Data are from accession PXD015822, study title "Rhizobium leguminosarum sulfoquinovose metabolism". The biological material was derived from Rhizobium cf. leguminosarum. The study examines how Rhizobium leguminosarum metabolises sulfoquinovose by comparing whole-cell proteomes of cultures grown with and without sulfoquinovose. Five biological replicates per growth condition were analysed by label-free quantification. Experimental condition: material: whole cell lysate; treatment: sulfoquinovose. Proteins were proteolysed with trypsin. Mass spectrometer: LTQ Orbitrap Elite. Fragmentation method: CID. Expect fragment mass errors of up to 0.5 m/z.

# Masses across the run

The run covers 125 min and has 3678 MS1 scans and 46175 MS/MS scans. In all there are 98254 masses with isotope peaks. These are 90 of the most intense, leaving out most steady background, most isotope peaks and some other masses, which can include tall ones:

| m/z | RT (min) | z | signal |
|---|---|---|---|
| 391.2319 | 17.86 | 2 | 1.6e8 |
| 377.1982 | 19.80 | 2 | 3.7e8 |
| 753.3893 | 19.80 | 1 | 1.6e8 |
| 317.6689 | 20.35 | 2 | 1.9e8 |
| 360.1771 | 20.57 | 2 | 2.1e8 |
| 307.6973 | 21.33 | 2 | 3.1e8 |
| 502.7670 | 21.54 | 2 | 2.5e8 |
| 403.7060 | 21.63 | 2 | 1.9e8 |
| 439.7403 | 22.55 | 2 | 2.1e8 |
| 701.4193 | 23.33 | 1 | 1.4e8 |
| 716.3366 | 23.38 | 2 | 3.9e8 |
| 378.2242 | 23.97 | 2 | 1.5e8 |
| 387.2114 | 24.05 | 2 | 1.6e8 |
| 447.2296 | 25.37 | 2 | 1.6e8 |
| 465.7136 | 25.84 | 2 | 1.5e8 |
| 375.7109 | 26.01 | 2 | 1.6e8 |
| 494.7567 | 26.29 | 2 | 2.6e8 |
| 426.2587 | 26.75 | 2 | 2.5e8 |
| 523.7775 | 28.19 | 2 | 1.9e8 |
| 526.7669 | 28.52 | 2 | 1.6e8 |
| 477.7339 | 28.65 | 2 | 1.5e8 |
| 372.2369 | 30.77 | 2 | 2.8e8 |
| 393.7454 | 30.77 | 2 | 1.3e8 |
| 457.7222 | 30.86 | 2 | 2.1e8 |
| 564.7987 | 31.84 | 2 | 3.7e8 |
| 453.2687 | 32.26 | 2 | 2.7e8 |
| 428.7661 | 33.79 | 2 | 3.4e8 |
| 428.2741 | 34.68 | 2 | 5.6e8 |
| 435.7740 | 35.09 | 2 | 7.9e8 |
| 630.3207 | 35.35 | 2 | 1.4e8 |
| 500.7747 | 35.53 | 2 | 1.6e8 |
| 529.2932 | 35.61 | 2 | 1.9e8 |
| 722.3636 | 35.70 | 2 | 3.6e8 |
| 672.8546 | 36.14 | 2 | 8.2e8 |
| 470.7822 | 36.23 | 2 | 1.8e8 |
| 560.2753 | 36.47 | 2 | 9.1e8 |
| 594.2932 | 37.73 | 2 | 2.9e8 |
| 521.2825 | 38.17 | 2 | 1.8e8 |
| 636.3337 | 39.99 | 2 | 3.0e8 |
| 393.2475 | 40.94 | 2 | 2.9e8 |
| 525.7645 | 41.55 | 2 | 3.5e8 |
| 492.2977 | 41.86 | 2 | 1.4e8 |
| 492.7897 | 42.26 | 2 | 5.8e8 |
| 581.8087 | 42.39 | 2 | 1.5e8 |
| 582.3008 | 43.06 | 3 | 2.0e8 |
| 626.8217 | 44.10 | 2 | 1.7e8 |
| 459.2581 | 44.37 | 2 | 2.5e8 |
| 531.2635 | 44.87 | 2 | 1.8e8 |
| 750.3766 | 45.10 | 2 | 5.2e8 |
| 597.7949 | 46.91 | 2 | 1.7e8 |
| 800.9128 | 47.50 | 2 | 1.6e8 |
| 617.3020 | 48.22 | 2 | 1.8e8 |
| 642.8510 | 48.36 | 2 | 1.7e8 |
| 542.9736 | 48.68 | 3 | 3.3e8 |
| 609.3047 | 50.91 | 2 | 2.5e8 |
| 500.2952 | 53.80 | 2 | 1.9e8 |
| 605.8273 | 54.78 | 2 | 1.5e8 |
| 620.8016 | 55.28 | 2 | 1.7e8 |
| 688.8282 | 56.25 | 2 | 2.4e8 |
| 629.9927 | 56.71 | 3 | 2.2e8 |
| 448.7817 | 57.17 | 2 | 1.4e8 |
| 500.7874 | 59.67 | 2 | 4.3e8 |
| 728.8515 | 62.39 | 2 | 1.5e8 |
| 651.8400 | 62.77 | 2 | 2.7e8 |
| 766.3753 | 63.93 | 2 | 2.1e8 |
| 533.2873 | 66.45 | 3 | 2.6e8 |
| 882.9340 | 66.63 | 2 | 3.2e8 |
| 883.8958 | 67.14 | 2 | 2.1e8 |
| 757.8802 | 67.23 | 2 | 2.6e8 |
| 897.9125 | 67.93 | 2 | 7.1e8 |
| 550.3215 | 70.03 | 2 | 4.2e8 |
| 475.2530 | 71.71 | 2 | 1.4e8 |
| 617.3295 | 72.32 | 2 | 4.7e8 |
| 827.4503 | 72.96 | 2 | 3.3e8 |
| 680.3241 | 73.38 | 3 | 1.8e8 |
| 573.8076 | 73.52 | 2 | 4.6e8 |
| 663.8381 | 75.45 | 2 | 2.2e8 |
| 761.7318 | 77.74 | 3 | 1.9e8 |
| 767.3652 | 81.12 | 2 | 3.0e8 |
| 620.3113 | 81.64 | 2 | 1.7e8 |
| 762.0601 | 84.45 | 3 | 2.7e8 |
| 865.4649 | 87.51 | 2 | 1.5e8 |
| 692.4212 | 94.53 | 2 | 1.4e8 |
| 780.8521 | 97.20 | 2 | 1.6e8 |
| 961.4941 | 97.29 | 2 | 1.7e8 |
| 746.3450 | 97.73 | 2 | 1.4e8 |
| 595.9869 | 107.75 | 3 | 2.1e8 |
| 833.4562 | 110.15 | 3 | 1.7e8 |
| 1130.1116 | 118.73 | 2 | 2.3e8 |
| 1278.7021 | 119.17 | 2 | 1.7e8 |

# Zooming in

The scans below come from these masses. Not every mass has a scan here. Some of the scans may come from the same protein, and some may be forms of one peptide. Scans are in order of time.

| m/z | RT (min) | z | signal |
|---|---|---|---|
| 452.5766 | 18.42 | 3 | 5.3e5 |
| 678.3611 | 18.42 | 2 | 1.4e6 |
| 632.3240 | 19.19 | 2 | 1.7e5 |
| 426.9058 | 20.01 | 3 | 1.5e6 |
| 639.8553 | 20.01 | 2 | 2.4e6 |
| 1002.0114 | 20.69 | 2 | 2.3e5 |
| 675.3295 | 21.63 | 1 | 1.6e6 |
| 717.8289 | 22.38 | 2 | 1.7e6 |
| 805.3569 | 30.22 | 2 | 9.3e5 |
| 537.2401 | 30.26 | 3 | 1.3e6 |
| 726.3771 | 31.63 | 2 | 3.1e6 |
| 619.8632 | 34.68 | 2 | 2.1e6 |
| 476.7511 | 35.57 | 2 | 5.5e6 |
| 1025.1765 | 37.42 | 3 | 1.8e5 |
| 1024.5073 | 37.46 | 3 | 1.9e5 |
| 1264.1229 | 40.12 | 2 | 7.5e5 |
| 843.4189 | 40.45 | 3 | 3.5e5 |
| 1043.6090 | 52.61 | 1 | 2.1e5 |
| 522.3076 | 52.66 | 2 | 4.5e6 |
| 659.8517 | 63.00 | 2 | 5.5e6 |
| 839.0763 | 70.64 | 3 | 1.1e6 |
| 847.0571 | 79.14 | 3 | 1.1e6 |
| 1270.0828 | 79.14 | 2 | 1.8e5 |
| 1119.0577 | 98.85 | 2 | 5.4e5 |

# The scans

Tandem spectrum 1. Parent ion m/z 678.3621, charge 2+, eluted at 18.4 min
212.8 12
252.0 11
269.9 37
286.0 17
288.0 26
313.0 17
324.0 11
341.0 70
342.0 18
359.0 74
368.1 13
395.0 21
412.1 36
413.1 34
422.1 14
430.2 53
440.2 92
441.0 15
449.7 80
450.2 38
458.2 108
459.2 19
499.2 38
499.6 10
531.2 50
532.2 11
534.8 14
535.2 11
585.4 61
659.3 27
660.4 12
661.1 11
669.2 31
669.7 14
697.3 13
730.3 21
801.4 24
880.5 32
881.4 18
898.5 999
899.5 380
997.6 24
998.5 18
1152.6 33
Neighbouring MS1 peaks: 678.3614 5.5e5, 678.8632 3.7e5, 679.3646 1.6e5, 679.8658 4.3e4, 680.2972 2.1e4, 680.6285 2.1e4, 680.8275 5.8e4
ID: GETAVPAAKPTEGK 0.99
Protein: OmpA family protein (HLI17_25950, A0A7Y2R963, Rhizobium laguerreae)
Annotation: [(898.5, "y9"), (899.5, "y9 13C"), (458.2, "b5"), (440.2, "b5-H2O"), (449.7, "y9²⁺"), (359.0, "b4"), (341.0, "b4-H2O"), (585.4, "y12²⁺"), (430.2, "a5"), (531.2, "y5"), (499.2, "y10²⁺"), (269.9, "b3-H2O"), (880.5, "y9-H2O"), (659.3, "y6"), (288.0, "b3"), (997.6, "y10"), (801.4, "y8"), (730.3, "y7"), (459.2, "b5 13C"), (998.5, "y10 13C"), (441.0, "b5-H2O 13C"), (660.4, "y6 13C"), (532.2, "y5 13C")]

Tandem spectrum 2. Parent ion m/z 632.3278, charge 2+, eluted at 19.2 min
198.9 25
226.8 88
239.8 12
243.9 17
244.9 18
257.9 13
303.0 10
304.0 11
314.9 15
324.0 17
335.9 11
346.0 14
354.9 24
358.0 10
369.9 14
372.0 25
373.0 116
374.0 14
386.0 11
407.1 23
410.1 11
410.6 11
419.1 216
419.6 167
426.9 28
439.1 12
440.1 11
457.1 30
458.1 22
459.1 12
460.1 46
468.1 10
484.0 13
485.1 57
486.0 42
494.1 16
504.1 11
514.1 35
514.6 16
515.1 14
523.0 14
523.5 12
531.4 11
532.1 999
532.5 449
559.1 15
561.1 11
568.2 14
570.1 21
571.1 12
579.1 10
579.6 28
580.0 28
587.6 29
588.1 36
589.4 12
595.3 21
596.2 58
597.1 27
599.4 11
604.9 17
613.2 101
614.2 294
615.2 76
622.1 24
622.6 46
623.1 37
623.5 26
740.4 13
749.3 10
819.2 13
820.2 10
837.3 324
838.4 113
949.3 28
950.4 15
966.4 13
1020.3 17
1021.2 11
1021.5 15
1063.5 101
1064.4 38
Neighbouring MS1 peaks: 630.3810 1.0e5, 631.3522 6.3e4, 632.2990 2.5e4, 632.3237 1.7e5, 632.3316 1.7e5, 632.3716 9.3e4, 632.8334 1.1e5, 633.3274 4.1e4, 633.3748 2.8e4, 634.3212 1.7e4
ID: AEPEPPKAEAPK 0.85 / something else 0.15
Protein: OmpA family protein (HLI17_25950, A0A7Y2R963, Rhizobium laguerreae)
Annotation: [(532.1, "y10²⁺"), (837.3, "y8"), (419.1, "y8²⁺"), (838.4, "y8 13C"), (1063.5, "y10"), (226.8, "y2-NH3"), (1064.4, "y10 13C"), (623.1, "prec-H2O²⁺"), (426.9, "b4")]

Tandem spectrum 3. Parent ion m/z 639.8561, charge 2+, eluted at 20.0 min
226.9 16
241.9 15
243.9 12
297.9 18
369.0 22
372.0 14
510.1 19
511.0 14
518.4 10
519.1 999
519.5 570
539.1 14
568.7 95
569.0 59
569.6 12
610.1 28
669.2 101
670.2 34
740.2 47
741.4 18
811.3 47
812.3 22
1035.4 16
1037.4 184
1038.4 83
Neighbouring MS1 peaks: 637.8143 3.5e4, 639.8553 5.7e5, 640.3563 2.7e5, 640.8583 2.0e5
ID: AAVPEAAPAEKPK 0.99
Protein: OmpA family protein (HLI17_25950, A0A7Y2R963, Rhizobium laguerreae)
Annotation: [(519.1, "y10²⁺"), (1037.4, "y10"), (669.2, "y6"), (568.7, "y11²⁺"), (1038.4, "y10 13C"), (740.2, "y7"), (811.3, "y8"), (670.2, "y6 13C"), (610.1, "b7"), (812.3, "y8 13C"), (741.4, "y7 13C"), (1035.4, "b11"), (241.9, "b3"), (372.0, "y3"), (539.1, "b6"), (243.9, "y2")]

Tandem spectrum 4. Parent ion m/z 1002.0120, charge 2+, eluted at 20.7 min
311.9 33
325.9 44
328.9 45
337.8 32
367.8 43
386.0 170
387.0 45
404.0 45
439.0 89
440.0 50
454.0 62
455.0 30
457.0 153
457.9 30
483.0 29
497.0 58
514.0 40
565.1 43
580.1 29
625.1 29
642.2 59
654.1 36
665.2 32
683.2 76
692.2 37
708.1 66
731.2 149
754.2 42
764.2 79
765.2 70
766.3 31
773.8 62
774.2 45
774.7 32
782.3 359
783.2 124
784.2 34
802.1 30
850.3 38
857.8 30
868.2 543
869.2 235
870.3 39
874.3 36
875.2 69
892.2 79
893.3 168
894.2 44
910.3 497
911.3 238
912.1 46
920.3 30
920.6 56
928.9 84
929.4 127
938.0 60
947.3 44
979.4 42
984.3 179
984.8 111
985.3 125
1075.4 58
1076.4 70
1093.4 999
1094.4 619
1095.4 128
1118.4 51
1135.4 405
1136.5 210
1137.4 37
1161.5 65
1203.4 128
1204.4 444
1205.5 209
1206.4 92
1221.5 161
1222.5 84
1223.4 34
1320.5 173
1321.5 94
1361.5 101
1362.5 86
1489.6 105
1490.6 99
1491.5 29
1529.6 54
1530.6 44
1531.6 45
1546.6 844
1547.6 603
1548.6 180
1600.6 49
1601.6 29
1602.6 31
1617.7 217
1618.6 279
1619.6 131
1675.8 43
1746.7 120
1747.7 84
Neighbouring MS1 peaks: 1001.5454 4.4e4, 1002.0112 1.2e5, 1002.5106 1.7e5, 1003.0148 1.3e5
ID: KQAEPEVQPQPEQQPAAK 0.99
Protein: OmpA family protein (HLI17_25950, A0A7Y2R963, Rhizobium laguerreae)
Annotation: [(1093.4, "y10"), (1546.6, "y14"), (1094.4, "y10 13C"), (1547.6, "y14 13C"), (868.2, "y8"), (910.3, "b8"), (1204.4, "y11-NH3 or a11"), (1135.4, "b10"), (782.3, "b7"), (911.3, "b8 13C"), (869.2, "y8 13C"), (1617.7, "b14"), (1136.5, "b10 13C"), (1320.5, "y12"), (386.0, "y4"), (893.3, "b8-NH3"), (1221.5, "y11"), (457.0, "b4"), (1203.4, "y11-H2O"), (783.2, "b7 13C"), (1746.7, "y16"), (1489.6, "b13"), (1361.5, "b12"), (1490.6, "b13 13C"), (1321.5, "y12 13C"), (439.0, "b4-H2O"), (1362.5, "b12 13C"), (1747.7, "y16 13C"), (928.9, "b17²⁺ or y17-H2O²⁺"), (1222.5, "y11 13C"), (764.2, "b7-H2O"), (892.2, "b8-H2O"), (683.2, "b6"), (1076.4, "y10-NH3"), (773.8, "y14²⁺"), (642.2, "y6"), (1075.4, "y10-H2O"), (1529.6, "y14-NH3"), (1118.4, "b10-NH3"), (1600.6, "b14-NH3"), (387.0, "y4 13C"), (894.2, "b8-NH3 13C"), (1530.6, "y14-NH3 13C"), (1675.8, "y15"), (850.3, "y8-H2O"), (665.2, "b6-H2O"), (457.9, "b4 13C"), (1601.6, "b14-NH3 13C"), (625.1, "y6-NH3")]

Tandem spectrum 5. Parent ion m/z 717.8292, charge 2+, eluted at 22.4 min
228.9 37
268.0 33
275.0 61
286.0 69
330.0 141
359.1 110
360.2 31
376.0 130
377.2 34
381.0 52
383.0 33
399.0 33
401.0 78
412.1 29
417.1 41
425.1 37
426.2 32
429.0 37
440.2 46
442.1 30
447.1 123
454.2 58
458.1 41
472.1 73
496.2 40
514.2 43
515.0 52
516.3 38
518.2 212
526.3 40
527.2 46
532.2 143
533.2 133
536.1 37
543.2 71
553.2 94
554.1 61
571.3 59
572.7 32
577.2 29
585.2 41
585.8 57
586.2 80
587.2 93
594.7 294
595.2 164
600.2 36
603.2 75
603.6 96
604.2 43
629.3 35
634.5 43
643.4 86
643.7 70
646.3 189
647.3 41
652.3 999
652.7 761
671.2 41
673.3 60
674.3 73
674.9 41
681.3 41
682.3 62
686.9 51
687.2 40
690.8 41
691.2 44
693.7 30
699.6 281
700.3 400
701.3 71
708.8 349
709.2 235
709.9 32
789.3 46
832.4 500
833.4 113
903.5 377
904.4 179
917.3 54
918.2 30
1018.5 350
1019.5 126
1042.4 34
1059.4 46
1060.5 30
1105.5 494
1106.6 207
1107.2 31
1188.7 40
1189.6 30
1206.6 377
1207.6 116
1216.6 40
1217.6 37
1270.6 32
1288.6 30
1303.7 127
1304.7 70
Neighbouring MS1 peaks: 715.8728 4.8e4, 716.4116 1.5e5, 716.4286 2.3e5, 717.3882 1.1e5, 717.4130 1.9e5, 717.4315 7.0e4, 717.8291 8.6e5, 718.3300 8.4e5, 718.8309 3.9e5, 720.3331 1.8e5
ID: MPTSDADAQAATGAK 0.99
Protein: OmpA family protein (HLI17_25950, A0A7Y2R963, Rhizobium laguerreae)
Annotation: [(652.3, "y14²⁺"), (832.4, "y9"), (1105.5, "y12"), (700.3, "b7-H2O or y8-NH3"), (903.5, "y10"), (1206.6, "y13"), (1018.5, "y11"), (708.8, "prec-H2O²⁺"), (594.7, "y13-H2O²⁺"), (518.2, "y6"), (1106.6, "y12 13C"), (646.3, "y7"), (904.4, "y10 13C"), (532.2, "b5"), (330.0, "b3"), (376.0, "y4"), (1303.7, "y14"), (1019.5, "y11 13C"), (447.1, "y5"), (1207.6, "y13 13C"), (833.4, "y9 13C"), (359.1, "y4-NH3 or y8²⁺"), (553.2, "y12²⁺"), (643.4, "y14-H2O²⁺"), (586.2, "b6-NH3"), (603.2, "b6"), (1304.7, "y14 13C"), (275.0, "y3"), (917.3, "b9"), (1059.4, "b11"), (789.3, "b8"), (514.2, "b5-H2O"), (585.2, "b6-H2O"), (647.3, "y7 13C"), (417.1, "b4"), (629.3, "y7-NH3"), (377.2, "y4 13C"), (1042.4, "b11-NH3"), (399.0, "b4-H2O"), (1270.6, "b14-H2O"), (918.2, "b9 13C"), (1288.6, "b14"), (1060.5, "b11 13C")]

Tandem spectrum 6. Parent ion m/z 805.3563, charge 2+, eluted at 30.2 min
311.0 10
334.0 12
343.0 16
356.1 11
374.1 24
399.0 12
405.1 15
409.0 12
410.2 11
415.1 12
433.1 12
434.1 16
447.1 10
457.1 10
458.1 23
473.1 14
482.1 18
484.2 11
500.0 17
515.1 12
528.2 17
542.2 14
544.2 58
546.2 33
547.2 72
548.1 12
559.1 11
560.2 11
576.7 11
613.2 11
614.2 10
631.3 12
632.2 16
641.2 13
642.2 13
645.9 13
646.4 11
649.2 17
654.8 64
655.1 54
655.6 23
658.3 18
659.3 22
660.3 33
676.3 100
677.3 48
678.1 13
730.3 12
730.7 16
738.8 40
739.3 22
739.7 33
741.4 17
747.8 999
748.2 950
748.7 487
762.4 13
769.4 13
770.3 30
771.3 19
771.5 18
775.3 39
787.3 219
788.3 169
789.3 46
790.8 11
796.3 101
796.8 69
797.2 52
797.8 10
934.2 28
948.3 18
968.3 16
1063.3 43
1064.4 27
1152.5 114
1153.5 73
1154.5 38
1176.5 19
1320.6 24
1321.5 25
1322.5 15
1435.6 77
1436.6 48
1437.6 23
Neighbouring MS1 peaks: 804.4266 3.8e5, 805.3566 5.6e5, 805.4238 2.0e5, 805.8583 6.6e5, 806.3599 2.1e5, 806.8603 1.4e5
ID: DGERPSYEELSGDR 0.99
Protein: OmpA family protein (HLI17_25950, A0A7Y2R963, Rhizobium laguerreae)
Annotation: [(747.8, "y13²⁺"), (787.3, "b7-H2O or y7-H2O"), (1152.5, "y10"), (796.3, "prec-H2O²⁺"), (676.3, "y6"), (1435.6, "b13"), (1153.5, "y10 13C"), (547.2, "y5"), (654.8, "y11²⁺"), (677.3, "y6 13C"), (1436.6, "b13 13C"), (1063.3, "b9"), (934.2, "b8"), (1064.4, "b9 13C"), (1320.6, "b12"), (458.1, "b4"), (659.3, "y6-NH3"), (548.1, "y5 13C")]

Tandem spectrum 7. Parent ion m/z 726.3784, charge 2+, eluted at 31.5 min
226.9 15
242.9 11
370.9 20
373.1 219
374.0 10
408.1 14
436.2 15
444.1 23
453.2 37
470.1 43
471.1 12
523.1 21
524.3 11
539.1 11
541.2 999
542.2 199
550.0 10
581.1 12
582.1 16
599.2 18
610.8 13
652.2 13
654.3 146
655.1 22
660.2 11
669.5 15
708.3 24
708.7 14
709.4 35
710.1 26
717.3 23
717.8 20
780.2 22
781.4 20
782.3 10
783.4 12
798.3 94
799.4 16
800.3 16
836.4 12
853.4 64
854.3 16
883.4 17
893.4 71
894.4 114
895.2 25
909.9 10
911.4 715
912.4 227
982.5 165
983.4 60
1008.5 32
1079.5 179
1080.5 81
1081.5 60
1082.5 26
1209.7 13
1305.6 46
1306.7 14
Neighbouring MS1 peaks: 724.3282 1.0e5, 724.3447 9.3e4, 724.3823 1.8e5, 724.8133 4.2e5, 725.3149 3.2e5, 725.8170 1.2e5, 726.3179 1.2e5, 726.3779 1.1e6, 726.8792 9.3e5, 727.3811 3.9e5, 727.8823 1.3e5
ID: GGQQVEQAIPAPEK 0.99
Protein: OmpA family protein (HLI17_25950, A0A7Y2R963, Rhizobium laguerreae)
Annotation: [(541.2, "y5"), (911.4, "b9"), (912.4, "b9 13C"), (373.1, "y3"), (542.2, "y5 13C"), (1079.5, "b11"), (982.5, "y9"), (654.3, "y6"), (894.4, "b9-NH3"), (798.3, "b8"), (1080.5, "b11 13C"), (893.4, "b9-H2O"), (853.4, "y8"), (983.4, "y9 13C"), (1305.6, "b13"), (470.1, "b5"), (453.2, "b5-NH3"), (1008.5, "b10"), (710.1, "b7-NH3"), (895.2, "b9-NH3 13C"), (708.3, "y7-NH3"), (444.1, "y4"), (717.3, "prec-H2O²⁺"), (780.2, "b8-H2O"), (655.1, "y6 13C"), (523.1, "y5-H2O"), (370.9, "b4"), (799.4, "b8 13C"), (854.3, "y8 13C"), (1306.7, "b13 13C"), (471.1, "b5 13C"), (374.0, "y3 13C")]

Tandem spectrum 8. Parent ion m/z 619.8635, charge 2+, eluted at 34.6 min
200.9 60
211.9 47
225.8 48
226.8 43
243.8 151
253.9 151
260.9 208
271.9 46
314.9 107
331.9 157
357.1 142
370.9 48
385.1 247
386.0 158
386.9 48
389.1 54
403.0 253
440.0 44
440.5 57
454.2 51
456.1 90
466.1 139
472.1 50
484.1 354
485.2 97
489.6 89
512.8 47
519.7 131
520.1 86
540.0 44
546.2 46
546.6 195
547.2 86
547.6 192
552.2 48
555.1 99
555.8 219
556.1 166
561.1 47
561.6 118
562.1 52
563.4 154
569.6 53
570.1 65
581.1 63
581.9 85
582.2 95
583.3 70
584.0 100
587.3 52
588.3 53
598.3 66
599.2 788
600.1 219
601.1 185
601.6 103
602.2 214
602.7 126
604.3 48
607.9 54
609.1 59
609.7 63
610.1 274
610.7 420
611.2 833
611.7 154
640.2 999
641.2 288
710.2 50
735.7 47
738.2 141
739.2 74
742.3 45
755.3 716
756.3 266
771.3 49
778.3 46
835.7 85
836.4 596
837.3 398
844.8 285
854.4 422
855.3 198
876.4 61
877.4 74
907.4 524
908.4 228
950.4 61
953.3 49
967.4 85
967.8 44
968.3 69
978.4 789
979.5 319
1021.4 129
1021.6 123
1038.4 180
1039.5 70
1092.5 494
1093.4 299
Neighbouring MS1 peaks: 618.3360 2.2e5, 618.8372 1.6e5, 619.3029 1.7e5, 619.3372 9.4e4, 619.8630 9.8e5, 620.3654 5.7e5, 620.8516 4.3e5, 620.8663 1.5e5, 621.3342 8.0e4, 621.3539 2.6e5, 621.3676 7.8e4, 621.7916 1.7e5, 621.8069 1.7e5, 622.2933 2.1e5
ID: VTALVRPVAANQ 0.99
Protein: a variant or close relative of OmpA family protein (HLI17_25950, A0A7Y2R963, Rhizobium laguerreae)
Annotation: [(640.2, "b6"), (611.2, "prec-H2O²⁺"), (978.4, "b10"), (599.2, "y6"), (755.3, "y7"), (836.4, "b8"), (907.4, "b9"), (1092.5, "b11"), (854.4, "y8"), (837.3, "b8 13C"), (979.5, "b10 13C"), (1093.4, "b11 13C"), (641.2, "b6 13C"), (756.3, "y7 13C"), (403.0, "y4"), (385.1, "b4"), (908.4, "b9 13C"), (600.1, "y6 13C"), (260.9, "y2"), (855.3, "y8 13C"), (1038.4, "y10"), (331.9, "y3"), (253.9, "b3-H2O"), (357.1, "a4"), (738.2, "y7-NH3"), (466.1, "b5-H2O"), (519.7, "y10²⁺"), (1021.4, "y10-NH3"), (314.9, "y3-NH3"), (582.2, "y6-NH3"), (456.1, "a5"), (967.4, "y9"), (739.2, "y7-NH3 13C"), (1039.5, "y10 13C"), (581.1, "y6-H2O"), (200.9, "b2"), (271.9, "b3")]

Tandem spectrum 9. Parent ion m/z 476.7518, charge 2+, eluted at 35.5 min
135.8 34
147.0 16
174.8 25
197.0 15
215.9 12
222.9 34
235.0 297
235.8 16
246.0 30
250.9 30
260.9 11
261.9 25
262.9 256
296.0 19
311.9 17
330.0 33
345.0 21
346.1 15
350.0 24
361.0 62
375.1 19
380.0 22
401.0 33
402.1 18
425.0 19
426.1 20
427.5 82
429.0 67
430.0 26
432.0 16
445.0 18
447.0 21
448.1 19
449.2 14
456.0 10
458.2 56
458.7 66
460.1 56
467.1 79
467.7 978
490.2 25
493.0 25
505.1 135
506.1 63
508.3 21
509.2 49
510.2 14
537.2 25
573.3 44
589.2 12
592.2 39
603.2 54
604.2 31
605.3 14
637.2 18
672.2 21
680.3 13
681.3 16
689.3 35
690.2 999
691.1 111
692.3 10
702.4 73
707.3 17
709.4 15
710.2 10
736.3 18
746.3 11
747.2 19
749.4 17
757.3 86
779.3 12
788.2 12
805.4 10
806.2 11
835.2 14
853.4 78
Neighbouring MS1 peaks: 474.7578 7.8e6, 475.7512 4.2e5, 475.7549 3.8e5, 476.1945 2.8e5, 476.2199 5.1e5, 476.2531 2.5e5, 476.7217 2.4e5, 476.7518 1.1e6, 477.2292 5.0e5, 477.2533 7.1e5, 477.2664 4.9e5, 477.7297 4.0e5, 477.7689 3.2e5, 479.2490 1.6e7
ID: VYSLDEVK 0.99
Protein: OmpA family protein (HLI17_25950, A0A7Y2R963, Rhizobium laguerreae)
Annotation: [(690.2, "y6"), (467.7, "prec-H2O²⁺"), (235.0, "a2"), (262.9, "b2"), (691.1, "y6 13C"), (427.5, "y7²⁺"), (853.4, "y7"), (603.2, "y5"), (689.3, "b6-H2O"), (490.2, "y4"), (350.0, "b3"), (672.2, "y6-H2O")]

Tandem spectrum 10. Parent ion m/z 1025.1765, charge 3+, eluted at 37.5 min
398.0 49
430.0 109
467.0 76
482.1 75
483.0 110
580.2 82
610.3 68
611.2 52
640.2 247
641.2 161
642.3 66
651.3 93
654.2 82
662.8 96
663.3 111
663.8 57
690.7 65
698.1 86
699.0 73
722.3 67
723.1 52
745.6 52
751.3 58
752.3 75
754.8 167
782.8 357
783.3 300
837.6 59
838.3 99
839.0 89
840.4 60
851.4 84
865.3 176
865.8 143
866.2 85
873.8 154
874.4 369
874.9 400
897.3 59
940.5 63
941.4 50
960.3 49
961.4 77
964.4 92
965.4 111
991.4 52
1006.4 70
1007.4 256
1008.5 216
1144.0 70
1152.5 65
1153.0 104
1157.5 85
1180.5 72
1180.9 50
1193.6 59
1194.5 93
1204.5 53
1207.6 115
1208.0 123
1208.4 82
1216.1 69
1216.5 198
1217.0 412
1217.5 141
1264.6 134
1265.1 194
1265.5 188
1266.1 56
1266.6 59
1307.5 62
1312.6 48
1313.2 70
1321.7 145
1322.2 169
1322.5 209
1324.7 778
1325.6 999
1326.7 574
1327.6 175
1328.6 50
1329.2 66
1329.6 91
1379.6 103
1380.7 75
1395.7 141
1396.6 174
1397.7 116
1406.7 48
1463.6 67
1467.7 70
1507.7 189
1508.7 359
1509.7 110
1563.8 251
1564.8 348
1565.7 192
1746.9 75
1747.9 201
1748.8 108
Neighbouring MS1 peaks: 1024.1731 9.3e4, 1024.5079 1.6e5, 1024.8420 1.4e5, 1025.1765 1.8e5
ID: DGTAAKPAGQQPAGEQPAAPATDTAQ(deam)PLPDAK as its M+2 isotope 0.90
Protein: OmpA family protein (HLI17_25950, A0A7Y2R963, Rhizobium laguerreae)
Annotation: [(1325.6, "y13"), (1326.7, "y13 13C"), (1217.0, "b26²⁺"), (782.8, "y16²⁺"), (1564.8, "y16"), (1007.4, "b11-H2O"), (640.2, "y6"), (1565.7, "y16 13C"), (1507.7, "b16"), (1265.5, "b27²⁺"), (1396.6, "y14"), (754.8, "b16²⁺"), (873.8, "b19²⁺"), (1321.7, "b28²⁺"), (1264.6, "y26²⁺"), (1397.7, "y14 13C"), (663.3, "y13²⁺"), (1379.6, "b15"), (1157.5, "y11"), (1746.9, "b19"), (1380.7, "b15 13C"), (1180.5, "y24²⁺"), (1467.7, "y15"), (1216.1, "y25²⁺"), (1307.5, "y13-H2O"), (840.4, "y8"), (1193.6, "b13"), (897.3, "b10"), (1312.6, "b28-H2O²⁺")]

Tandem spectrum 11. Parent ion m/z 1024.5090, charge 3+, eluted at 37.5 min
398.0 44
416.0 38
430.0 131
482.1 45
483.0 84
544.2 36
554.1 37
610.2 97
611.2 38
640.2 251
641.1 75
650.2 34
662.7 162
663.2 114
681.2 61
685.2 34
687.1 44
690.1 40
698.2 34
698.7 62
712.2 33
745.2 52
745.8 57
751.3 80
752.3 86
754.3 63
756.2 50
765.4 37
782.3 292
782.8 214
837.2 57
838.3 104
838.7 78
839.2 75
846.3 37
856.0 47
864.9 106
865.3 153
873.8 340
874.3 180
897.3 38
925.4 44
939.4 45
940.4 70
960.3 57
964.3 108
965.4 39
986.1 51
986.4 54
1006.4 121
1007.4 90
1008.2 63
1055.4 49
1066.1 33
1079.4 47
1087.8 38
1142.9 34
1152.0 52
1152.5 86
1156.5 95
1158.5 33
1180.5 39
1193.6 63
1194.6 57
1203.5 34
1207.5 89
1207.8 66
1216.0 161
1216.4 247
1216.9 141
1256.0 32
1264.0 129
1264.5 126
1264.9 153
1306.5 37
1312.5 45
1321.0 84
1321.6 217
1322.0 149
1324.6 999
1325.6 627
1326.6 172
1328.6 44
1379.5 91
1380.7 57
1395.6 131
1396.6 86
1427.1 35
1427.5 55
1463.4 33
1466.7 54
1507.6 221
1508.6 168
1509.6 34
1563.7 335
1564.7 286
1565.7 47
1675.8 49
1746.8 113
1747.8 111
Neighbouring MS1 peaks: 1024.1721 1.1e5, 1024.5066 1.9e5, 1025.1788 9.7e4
ID: DGTAAKPAGEQPAGEQPAAPATDTAQPLPDAK 0.60 / DGTAAKPAGQQPAGEQPAAPATDTAQPLPDAK as its M+1 isotope 0.30
Annotation for the first candidate: [(1324.6, "y13"), (1325.6, "y13 13C"), (1563.7, "y16"), (782.3, "y16²⁺"), (1564.7, "y16 13C"), (640.2, "y6"), (1321.6, "b28²⁺"), (874.3, "b19²⁺"), (662.7, "y13²⁺"), (1216.0, "y25²⁺"), (865.3, "b19-H2O²⁺"), (1395.6, "y14"), (1264.5, "y26²⁺"), (1156.5, "y11"), (752.3, "b9-NH3"), (1396.6, "y14 13C"), (940.4, "y9"), (1466.7, "y15"), (1152.0, "y23²⁺"), (1055.4, "y10"), (939.4, "y19²⁺"), (1328.6, "y27²⁺"), (1180.5, "y24²⁺"), (416.0, "b5"), (846.3, "y17²⁺"), (544.2, "b6"), (1463.4, "b31²⁺")]

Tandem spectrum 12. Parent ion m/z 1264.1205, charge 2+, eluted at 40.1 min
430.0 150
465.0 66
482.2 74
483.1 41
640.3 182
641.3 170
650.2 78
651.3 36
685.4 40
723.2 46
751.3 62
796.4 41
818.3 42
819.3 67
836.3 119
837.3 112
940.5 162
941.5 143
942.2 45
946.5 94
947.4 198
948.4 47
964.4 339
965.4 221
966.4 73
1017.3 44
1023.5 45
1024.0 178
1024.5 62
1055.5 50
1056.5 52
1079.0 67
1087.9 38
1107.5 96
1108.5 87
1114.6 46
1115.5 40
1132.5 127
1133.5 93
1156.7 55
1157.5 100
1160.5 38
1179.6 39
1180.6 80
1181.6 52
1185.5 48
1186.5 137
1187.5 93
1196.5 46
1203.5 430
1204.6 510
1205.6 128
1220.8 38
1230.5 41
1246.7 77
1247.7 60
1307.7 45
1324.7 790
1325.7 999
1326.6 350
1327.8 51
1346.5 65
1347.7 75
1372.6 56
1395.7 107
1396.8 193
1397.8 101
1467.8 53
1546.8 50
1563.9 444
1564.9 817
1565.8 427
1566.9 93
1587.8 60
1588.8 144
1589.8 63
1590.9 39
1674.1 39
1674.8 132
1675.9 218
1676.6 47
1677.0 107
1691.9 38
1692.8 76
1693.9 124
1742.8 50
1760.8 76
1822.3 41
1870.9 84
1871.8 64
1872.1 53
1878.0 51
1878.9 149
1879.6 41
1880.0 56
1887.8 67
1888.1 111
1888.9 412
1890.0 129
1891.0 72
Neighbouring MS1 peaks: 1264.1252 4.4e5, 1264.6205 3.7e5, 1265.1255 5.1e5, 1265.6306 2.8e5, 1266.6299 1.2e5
ID: PAGQQPAGEQPAAPATDTAQPLPDAK 0.99
Protein: OmpA family protein (HLI17_25950, A0A7Y2R963, Rhizobium laguerreae)
Annotation: [(1324.7, "y13"), (1563.9, "y16"), (1203.5, "b13"), (964.4, "b10"), (965.4, "b10 13C"), (947.4, "b10-NH3"), (640.3, "y6"), (940.5, "y9"), (1186.5, "b13-NH3"), (1674.8, "y17-NH3"), (1132.5, "b12"), (836.3, "b9"), (1395.7, "y14"), (946.5, "b10-H2O"), (1187.5, "b13-NH3 13C"), (1133.5, "b12 13C"), (1870.9, "b20-NH3"), (650.2, "b7"), (482.2, "b5"), (819.3, "b9-NH3"), (1887.8, "b20"), (1871.8, "b20-NH3 13C"), (1587.8, "b17"), (1156.7, "y11"), (1878.0, "y19"), (1546.8, "y16-NH3"), (1742.8, "b19-NH3"), (1055.5, "y10"), (1185.5, "b13-H2O"), (948.4, "b10-NH3 13C"), (1114.6, "b12-H2O"), (1307.7, "y13-NH3"), (1023.5, "y21²⁺"), (818.3, "b9-H2O"), (1691.9, "y17"), (651.3, "b7 13C")]

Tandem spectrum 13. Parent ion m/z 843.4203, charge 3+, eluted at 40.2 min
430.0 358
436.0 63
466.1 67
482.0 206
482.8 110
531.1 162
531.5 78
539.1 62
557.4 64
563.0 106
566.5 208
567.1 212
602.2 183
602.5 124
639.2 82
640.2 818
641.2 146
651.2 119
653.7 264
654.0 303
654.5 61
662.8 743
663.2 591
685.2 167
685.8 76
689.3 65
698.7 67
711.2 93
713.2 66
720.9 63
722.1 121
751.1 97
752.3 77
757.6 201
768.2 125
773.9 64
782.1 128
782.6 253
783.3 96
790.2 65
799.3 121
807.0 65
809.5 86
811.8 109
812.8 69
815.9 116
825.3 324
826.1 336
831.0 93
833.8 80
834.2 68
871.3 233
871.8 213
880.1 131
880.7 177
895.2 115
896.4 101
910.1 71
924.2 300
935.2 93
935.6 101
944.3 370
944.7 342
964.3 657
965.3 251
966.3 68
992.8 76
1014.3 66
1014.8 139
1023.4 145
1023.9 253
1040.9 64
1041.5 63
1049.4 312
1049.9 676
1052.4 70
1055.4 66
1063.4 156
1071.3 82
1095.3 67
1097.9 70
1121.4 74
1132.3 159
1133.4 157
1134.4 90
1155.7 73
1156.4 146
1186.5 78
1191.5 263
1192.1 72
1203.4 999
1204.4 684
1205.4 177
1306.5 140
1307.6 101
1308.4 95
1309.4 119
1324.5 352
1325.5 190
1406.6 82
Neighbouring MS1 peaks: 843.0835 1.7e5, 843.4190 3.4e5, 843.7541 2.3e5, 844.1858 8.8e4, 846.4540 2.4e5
ID: PAGQQPAGEQPAAPATDTAQPLPDAK as its M+1 isotope 0.90
Protein: OmpA family protein (HLI17_25950, A0A7Y2R963, Rhizobium laguerreae)
Annotation: [(1203.4, "b13"), (640.2, "y6"), (662.8, "y13²⁺"), (1204.4, "b13 13C"), (1049.9, "b22²⁺"), (964.3, "b10"), (944.3, "b20²⁺"), (430.0, "y4"), (1324.5, "y13"), (1191.5, "b25²⁺"), (1023.9, "y21²⁺"), (965.3, "b10 13C"), (871.3, "b19-H2O²⁺"), (482.0, "b5"), (1325.5, "y13 13C"), (602.2, "b13²⁺"), (880.7, "b19²⁺"), (1132.3, "b12"), (1156.4, "y11"), (641.2, "y6 13C"), (782.1, "y16²⁺"), (768.2, "y7"), (651.2, "b14²⁺"), (992.8, "b21²⁺"), (1097.9, "b23²⁺"), (698.7, "y14²⁺"), (1055.4, "y10")]

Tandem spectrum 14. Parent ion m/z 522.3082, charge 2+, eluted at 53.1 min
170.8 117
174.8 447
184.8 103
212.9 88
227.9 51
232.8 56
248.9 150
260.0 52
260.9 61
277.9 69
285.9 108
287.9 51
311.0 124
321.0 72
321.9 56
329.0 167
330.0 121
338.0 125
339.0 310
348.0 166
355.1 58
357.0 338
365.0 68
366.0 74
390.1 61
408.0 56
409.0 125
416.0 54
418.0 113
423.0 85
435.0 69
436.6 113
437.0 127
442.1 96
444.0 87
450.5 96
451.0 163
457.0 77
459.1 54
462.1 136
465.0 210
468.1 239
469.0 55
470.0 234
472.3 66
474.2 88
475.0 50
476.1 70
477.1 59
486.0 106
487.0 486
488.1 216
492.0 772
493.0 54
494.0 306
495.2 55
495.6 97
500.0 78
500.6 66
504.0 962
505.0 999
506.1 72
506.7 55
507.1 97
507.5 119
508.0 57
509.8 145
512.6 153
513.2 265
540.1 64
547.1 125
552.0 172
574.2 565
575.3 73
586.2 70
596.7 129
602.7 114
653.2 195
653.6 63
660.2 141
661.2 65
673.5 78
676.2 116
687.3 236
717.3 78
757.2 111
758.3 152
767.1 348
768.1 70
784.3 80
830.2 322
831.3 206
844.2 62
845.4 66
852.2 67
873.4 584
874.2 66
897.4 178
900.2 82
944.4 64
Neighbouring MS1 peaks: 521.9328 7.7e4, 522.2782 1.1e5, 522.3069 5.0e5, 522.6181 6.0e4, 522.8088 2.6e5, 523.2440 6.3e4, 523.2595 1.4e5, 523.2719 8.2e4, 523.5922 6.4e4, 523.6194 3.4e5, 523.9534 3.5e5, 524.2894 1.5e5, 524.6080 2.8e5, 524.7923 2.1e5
ID: VADAISQVLK 0.99
Protein: OmpA family protein (HLI17_25950, A0A7Y2R963, Rhizobium laguerreae)
Annotation: [(873.4, "y8"), (574.2, "y5"), (487.0, "y4"), (357.0, "b4"), (339.0, "b4-H2O"), (513.2, "prec-H2O²⁺"), (687.3, "y6"), (470.0, "b5"), (488.1, "y4 13C"), (897.4, "b9"), (329.0, "a4"), (758.3, "y7"), (170.8, "b2"), (285.9, "b3"), (442.1, "a5"), (784.3, "b8"), (575.3, "y5 13C"), (874.2, "y8 13C"), (944.4, "y9"), (260.0, "y2")]

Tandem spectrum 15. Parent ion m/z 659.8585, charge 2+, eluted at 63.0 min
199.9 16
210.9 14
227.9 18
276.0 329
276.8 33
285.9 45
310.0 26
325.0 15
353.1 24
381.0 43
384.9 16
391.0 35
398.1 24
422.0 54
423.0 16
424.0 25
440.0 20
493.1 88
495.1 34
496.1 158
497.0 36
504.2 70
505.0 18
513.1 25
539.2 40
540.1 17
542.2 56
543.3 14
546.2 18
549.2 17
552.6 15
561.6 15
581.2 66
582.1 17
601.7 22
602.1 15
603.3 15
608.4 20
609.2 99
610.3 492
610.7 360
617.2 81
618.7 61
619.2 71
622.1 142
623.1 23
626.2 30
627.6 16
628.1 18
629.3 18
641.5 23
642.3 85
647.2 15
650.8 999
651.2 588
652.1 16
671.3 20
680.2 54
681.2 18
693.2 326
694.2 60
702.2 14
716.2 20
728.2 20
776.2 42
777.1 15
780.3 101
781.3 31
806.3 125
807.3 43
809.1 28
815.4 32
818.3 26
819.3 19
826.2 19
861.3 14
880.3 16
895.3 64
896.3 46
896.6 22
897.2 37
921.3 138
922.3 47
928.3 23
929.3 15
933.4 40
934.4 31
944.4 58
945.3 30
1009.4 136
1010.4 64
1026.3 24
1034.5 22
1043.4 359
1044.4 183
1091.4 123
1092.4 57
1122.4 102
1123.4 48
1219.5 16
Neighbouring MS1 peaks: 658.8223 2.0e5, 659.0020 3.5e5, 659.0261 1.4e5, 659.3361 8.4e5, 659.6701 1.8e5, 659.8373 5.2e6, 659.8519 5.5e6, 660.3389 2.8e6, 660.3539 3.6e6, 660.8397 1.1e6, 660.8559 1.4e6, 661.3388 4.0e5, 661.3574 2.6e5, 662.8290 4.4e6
ID: VPLNDYIIDTR 0.90
Protein: OmpA family protein (HLI17_25950, A0A7Y2R963, Rhizobium laguerreae)
Annotation: [(650.8, "prec-H2O²⁺"), (610.3, "y10²⁺"), (1043.4, "b9"), (276.0, "y2"), (1044.4, "b9 13C"), (496.1, "y8-H2O²⁺"), (1009.4, "y8"), (1122.4, "y9"), (780.3, "y6"), (617.2, "y5"), (504.2, "y4"), (1010.4, "y8 13C"), (895.3, "y7"), (1123.4, "y9 13C"), (896.3, "y7 13C"), (539.2, "b5"), (391.0, "y3"), (815.4, "b7"), (781.3, "y6 13C"), (310.0, "b3"), (424.0, "b4"), (1026.3, "b9-NH3"), (928.3, "b8"), (505.0, "y4 13C"), (540.1, "b5 13C"), (929.3, "b8 13C")]

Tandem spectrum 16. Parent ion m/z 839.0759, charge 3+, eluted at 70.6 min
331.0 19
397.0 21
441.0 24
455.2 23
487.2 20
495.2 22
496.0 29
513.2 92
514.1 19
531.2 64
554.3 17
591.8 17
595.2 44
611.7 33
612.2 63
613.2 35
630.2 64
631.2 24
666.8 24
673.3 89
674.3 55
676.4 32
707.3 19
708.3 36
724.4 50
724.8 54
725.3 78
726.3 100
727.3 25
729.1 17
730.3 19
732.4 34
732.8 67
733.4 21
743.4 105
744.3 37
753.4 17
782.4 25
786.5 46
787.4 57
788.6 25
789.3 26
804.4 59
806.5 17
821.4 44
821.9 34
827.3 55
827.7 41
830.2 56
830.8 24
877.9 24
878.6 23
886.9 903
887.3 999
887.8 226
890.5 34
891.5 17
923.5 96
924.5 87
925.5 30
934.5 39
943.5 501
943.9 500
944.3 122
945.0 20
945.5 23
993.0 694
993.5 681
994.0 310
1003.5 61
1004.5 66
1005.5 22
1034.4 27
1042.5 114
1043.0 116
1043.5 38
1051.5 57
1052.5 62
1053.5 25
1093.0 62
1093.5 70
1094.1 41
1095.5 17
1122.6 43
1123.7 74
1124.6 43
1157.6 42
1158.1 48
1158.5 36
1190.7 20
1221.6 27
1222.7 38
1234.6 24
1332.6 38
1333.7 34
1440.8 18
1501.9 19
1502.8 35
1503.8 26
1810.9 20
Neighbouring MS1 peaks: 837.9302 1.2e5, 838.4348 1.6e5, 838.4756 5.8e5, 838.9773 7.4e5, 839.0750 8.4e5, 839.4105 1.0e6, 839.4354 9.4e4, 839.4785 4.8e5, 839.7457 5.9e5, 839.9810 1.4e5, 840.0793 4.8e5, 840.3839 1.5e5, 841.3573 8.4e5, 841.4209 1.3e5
ID: SNETVVLPVEN(deam)GAAVLDSDKDADR 0.80 / something else 0.20
Protein: OmpA family protein (HLI17_25950, A0A7Y2R963, Rhizobium laguerreae), if the peptide is right
Annotation: [(887.3, "y17²⁺"), (993.0, "y19²⁺"), (943.5, "y18²⁺"), (1043.0, "y20²⁺"), (743.4, "b7"), (726.3, "b7-NH3"), (513.2, "b5-H2O"), (725.3, "b7-H2O"), (630.2, "b6"), (531.2, "b5"), (1093.0, "y21²⁺"), (1051.5, "b10-NH3"), (724.4, "y14²⁺"), (1157.6, "y22²⁺"), (1332.6, "y13"), (744.3, "b7 13C"), (1333.7, "y13 13C"), (1034.4, "y9"), (727.3, "b7-NH3 13C"), (666.8, "y13²⁺"), (631.2, "b6 13C"), (514.1, "b5-H2O 13C")]

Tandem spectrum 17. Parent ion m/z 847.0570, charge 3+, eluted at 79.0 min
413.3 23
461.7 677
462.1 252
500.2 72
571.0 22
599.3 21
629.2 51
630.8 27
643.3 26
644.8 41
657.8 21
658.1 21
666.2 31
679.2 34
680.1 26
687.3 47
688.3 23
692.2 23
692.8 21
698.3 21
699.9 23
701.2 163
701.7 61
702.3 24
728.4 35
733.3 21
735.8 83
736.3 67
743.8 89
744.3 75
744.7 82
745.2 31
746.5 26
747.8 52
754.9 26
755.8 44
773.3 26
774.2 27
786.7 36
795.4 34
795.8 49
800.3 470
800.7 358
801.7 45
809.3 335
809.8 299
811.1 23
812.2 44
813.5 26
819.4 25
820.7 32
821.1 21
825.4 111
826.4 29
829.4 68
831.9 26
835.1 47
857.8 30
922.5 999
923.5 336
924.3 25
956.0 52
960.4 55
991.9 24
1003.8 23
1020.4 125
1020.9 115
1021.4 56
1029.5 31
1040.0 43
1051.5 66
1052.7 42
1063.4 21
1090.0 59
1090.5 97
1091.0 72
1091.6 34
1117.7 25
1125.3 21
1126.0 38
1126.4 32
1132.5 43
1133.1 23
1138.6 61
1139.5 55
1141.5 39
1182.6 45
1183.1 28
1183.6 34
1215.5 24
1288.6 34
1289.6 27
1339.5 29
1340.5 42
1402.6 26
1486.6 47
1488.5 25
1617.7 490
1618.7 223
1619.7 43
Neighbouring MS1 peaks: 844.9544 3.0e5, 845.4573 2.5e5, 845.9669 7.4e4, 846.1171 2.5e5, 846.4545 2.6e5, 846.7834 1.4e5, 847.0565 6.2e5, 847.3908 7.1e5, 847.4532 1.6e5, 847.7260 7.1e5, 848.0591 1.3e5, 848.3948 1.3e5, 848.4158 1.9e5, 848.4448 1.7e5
ID: SDPDRDYYEFLSEPPVEPVER 0.99
Protein: OmpA family protein (HLI17_25950, A0A7Y2R963, Rhizobium laguerreae)
Annotation: [(922.5, "y8"), (461.7, "y8²⁺"), (1617.7, "b13"), (800.3, "b13-H2O²⁺"), (923.5, "y8 13C"), (809.3, "b13²⁺"), (1618.7, "b13 13C"), (701.2, "b11²⁺"), (1020.4, "b17²⁺"), (825.4, "y7"), (735.8, "b12-H2O²⁺"), (500.2, "y4"), (1051.5, "y9"), (1138.6, "y10"), (1139.5, "y10 13C"), (629.2, "y5"), (1052.7, "y9 13C"), (1141.5, "b9"), (728.4, "y6"), (1288.6, "b10"), (826.4, "y7 13C"), (1289.6, "b10 13C"), (1488.5, "b12"), (699.9, "y12²⁺")]

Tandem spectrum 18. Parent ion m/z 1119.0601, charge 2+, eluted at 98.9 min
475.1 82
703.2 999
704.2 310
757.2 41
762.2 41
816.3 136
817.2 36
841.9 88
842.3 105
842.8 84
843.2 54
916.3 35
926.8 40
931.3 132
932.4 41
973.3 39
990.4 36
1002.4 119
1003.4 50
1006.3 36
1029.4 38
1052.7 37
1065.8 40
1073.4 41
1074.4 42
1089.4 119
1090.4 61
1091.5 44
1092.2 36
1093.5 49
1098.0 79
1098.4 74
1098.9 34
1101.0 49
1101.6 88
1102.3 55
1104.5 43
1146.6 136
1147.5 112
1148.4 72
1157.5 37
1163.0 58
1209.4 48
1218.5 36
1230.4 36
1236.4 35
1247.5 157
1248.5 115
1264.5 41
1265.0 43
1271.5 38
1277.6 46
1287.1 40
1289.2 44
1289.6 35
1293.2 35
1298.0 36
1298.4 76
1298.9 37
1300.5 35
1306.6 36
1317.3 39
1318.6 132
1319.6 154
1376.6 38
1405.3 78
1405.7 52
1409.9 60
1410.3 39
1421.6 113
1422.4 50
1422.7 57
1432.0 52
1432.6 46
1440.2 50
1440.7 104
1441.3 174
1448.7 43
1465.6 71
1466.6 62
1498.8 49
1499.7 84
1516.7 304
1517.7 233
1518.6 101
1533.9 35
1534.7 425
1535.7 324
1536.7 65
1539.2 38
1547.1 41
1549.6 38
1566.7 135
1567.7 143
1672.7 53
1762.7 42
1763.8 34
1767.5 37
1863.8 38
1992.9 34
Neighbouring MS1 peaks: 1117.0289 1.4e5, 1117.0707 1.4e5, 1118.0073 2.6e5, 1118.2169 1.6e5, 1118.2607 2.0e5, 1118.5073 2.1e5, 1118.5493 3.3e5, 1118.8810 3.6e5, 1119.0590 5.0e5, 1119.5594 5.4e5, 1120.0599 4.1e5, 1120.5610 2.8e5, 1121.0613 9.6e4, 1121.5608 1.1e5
ID: IDLDTITFATGSADIPMTQAR 0.99
Protein: OmpA family protein (HLI17_25950, A0A7Y2R963, Rhizobium laguerreae)
Annotation: [(703.2, "y6"), (1534.7, "b15"), (1535.7, "b15 13C"), (704.2, "y6 13C"), (1516.7, "b15-H2O"), (1517.7, "b15-H2O 13C"), (1247.5, "y12"), (1567.7, "y15 13C"), (816.3, "y7"), (1146.6, "y11"), (1566.7, "y15"), (931.3, "y8"), (1318.6, "y13"), (1089.4, "y10"), (1002.4, "y9"), (1248.5, "y12 13C"), (1421.6, "b14"), (1147.5, "y11 13C"), (475.1, "y4"), (1465.6, "y14"), (1466.6, "y14 13C"), (1090.4, "y10 13C"), (1003.4, "y9 13C"), (1422.4, "b14 13C"), (1091.5, "b10"), (1448.7, "y14-NH3"), (1073.4, "b10-H2O"), (932.4, "y8 13C"), (1863.8, "b18"), (1549.6, "y15-NH3"), (817.2, "y7 13C"), (1230.4, "y12-NH3"), (990.4, "b9"), (1306.6, "b13"), (1300.5, "y13-H2O")]

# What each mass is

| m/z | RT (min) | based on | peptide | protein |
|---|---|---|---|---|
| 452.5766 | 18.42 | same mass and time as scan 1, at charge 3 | GETAVPAAKPTEGK | OmpA family protein (A0A7Y2R963) |
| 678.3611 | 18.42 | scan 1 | GETAVPAAKPTEGK | OmpA family protein (A0A7Y2R963) |
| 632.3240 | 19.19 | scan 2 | AEPEPPKAEAPK | OmpA family protein (A0A7Y2R963) |
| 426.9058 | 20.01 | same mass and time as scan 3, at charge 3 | AAVPEAAPAEKPK | OmpA family protein (A0A7Y2R963) |
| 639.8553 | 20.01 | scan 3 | AAVPEAAPAEKPK | OmpA family protein (A0A7Y2R963) |
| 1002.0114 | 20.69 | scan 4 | KQAEPEVQPQPEQQPAAK | OmpA family protein (A0A7Y2R963) |
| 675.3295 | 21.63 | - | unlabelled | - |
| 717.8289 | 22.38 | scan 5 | MPTSDADAQAATGAK | OmpA family protein (A0A7Y2R963) |
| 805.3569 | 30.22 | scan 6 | DGERPSYEELSGDR | OmpA family protein (A0A7Y2R963) |
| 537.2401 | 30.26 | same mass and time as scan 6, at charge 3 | DGERPSYEELSGDR | OmpA family protein (A0A7Y2R963) |
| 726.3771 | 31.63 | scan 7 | GGQQVEQAIPAPEK | OmpA family protein (A0A7Y2R963) |
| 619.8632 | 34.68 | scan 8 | VTALVRPVAANQ | a variant or close relative of OmpA family protein (A0A7Y2R963) |
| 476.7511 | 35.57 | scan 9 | VYSLDEVK | OmpA family protein (A0A7Y2R963) |
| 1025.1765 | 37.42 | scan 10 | DGTAAKPAGQQPAGEQPAAPATDTAQ(deam)PLPDAK as its M+2 isotope | OmpA family protein (A0A7Y2R963) |
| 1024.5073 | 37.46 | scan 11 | DGTAAKPAGEQPAGEQPAAPATDTAQPLPDAK (uncertain) | - |
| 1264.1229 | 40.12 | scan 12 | PAGQQPAGEQPAAPATDTAQPLPDAK | OmpA family protein (A0A7Y2R963) |
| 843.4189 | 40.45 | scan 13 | PAGQQPAGEQPAAPATDTAQPLPDAK as its M+1 isotope | OmpA family protein (A0A7Y2R963) |
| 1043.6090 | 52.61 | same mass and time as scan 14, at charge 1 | VADAISQVLK | OmpA family protein (A0A7Y2R963) |
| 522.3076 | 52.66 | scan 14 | VADAISQVLK | OmpA family protein (A0A7Y2R963) |
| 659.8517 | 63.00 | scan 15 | VPLNDYIIDTR | OmpA family protein (A0A7Y2R963) |
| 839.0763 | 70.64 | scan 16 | SNETVVLPVEN(deam)GAAVLDSDKDADR (uncertain) | OmpA family protein (A0A7Y2R963), if the peptide is right |
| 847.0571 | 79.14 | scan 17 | SDPDRDYYEFLSEPPVEPVER | OmpA family protein (A0A7Y2R963) |
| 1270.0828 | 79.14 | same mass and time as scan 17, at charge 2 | SDPDRDYYEFLSEPPVEPVER | OmpA family protein (A0A7Y2R963) |
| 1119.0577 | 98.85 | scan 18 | IDLDTITFATGSADIPMTQAR | OmpA family protein (A0A7Y2R963) |

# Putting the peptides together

- Scans 1, 2, 3, 4, 5, 6, 7, 8, 9, 10, 12, 13, 14, 15, 17 and 18: 15 peptides of OmpA family protein (HLI17_25950, A0A7Y2R963, Rhizobium laguerreae) or of its close relatives. Scan 16 may belong here too.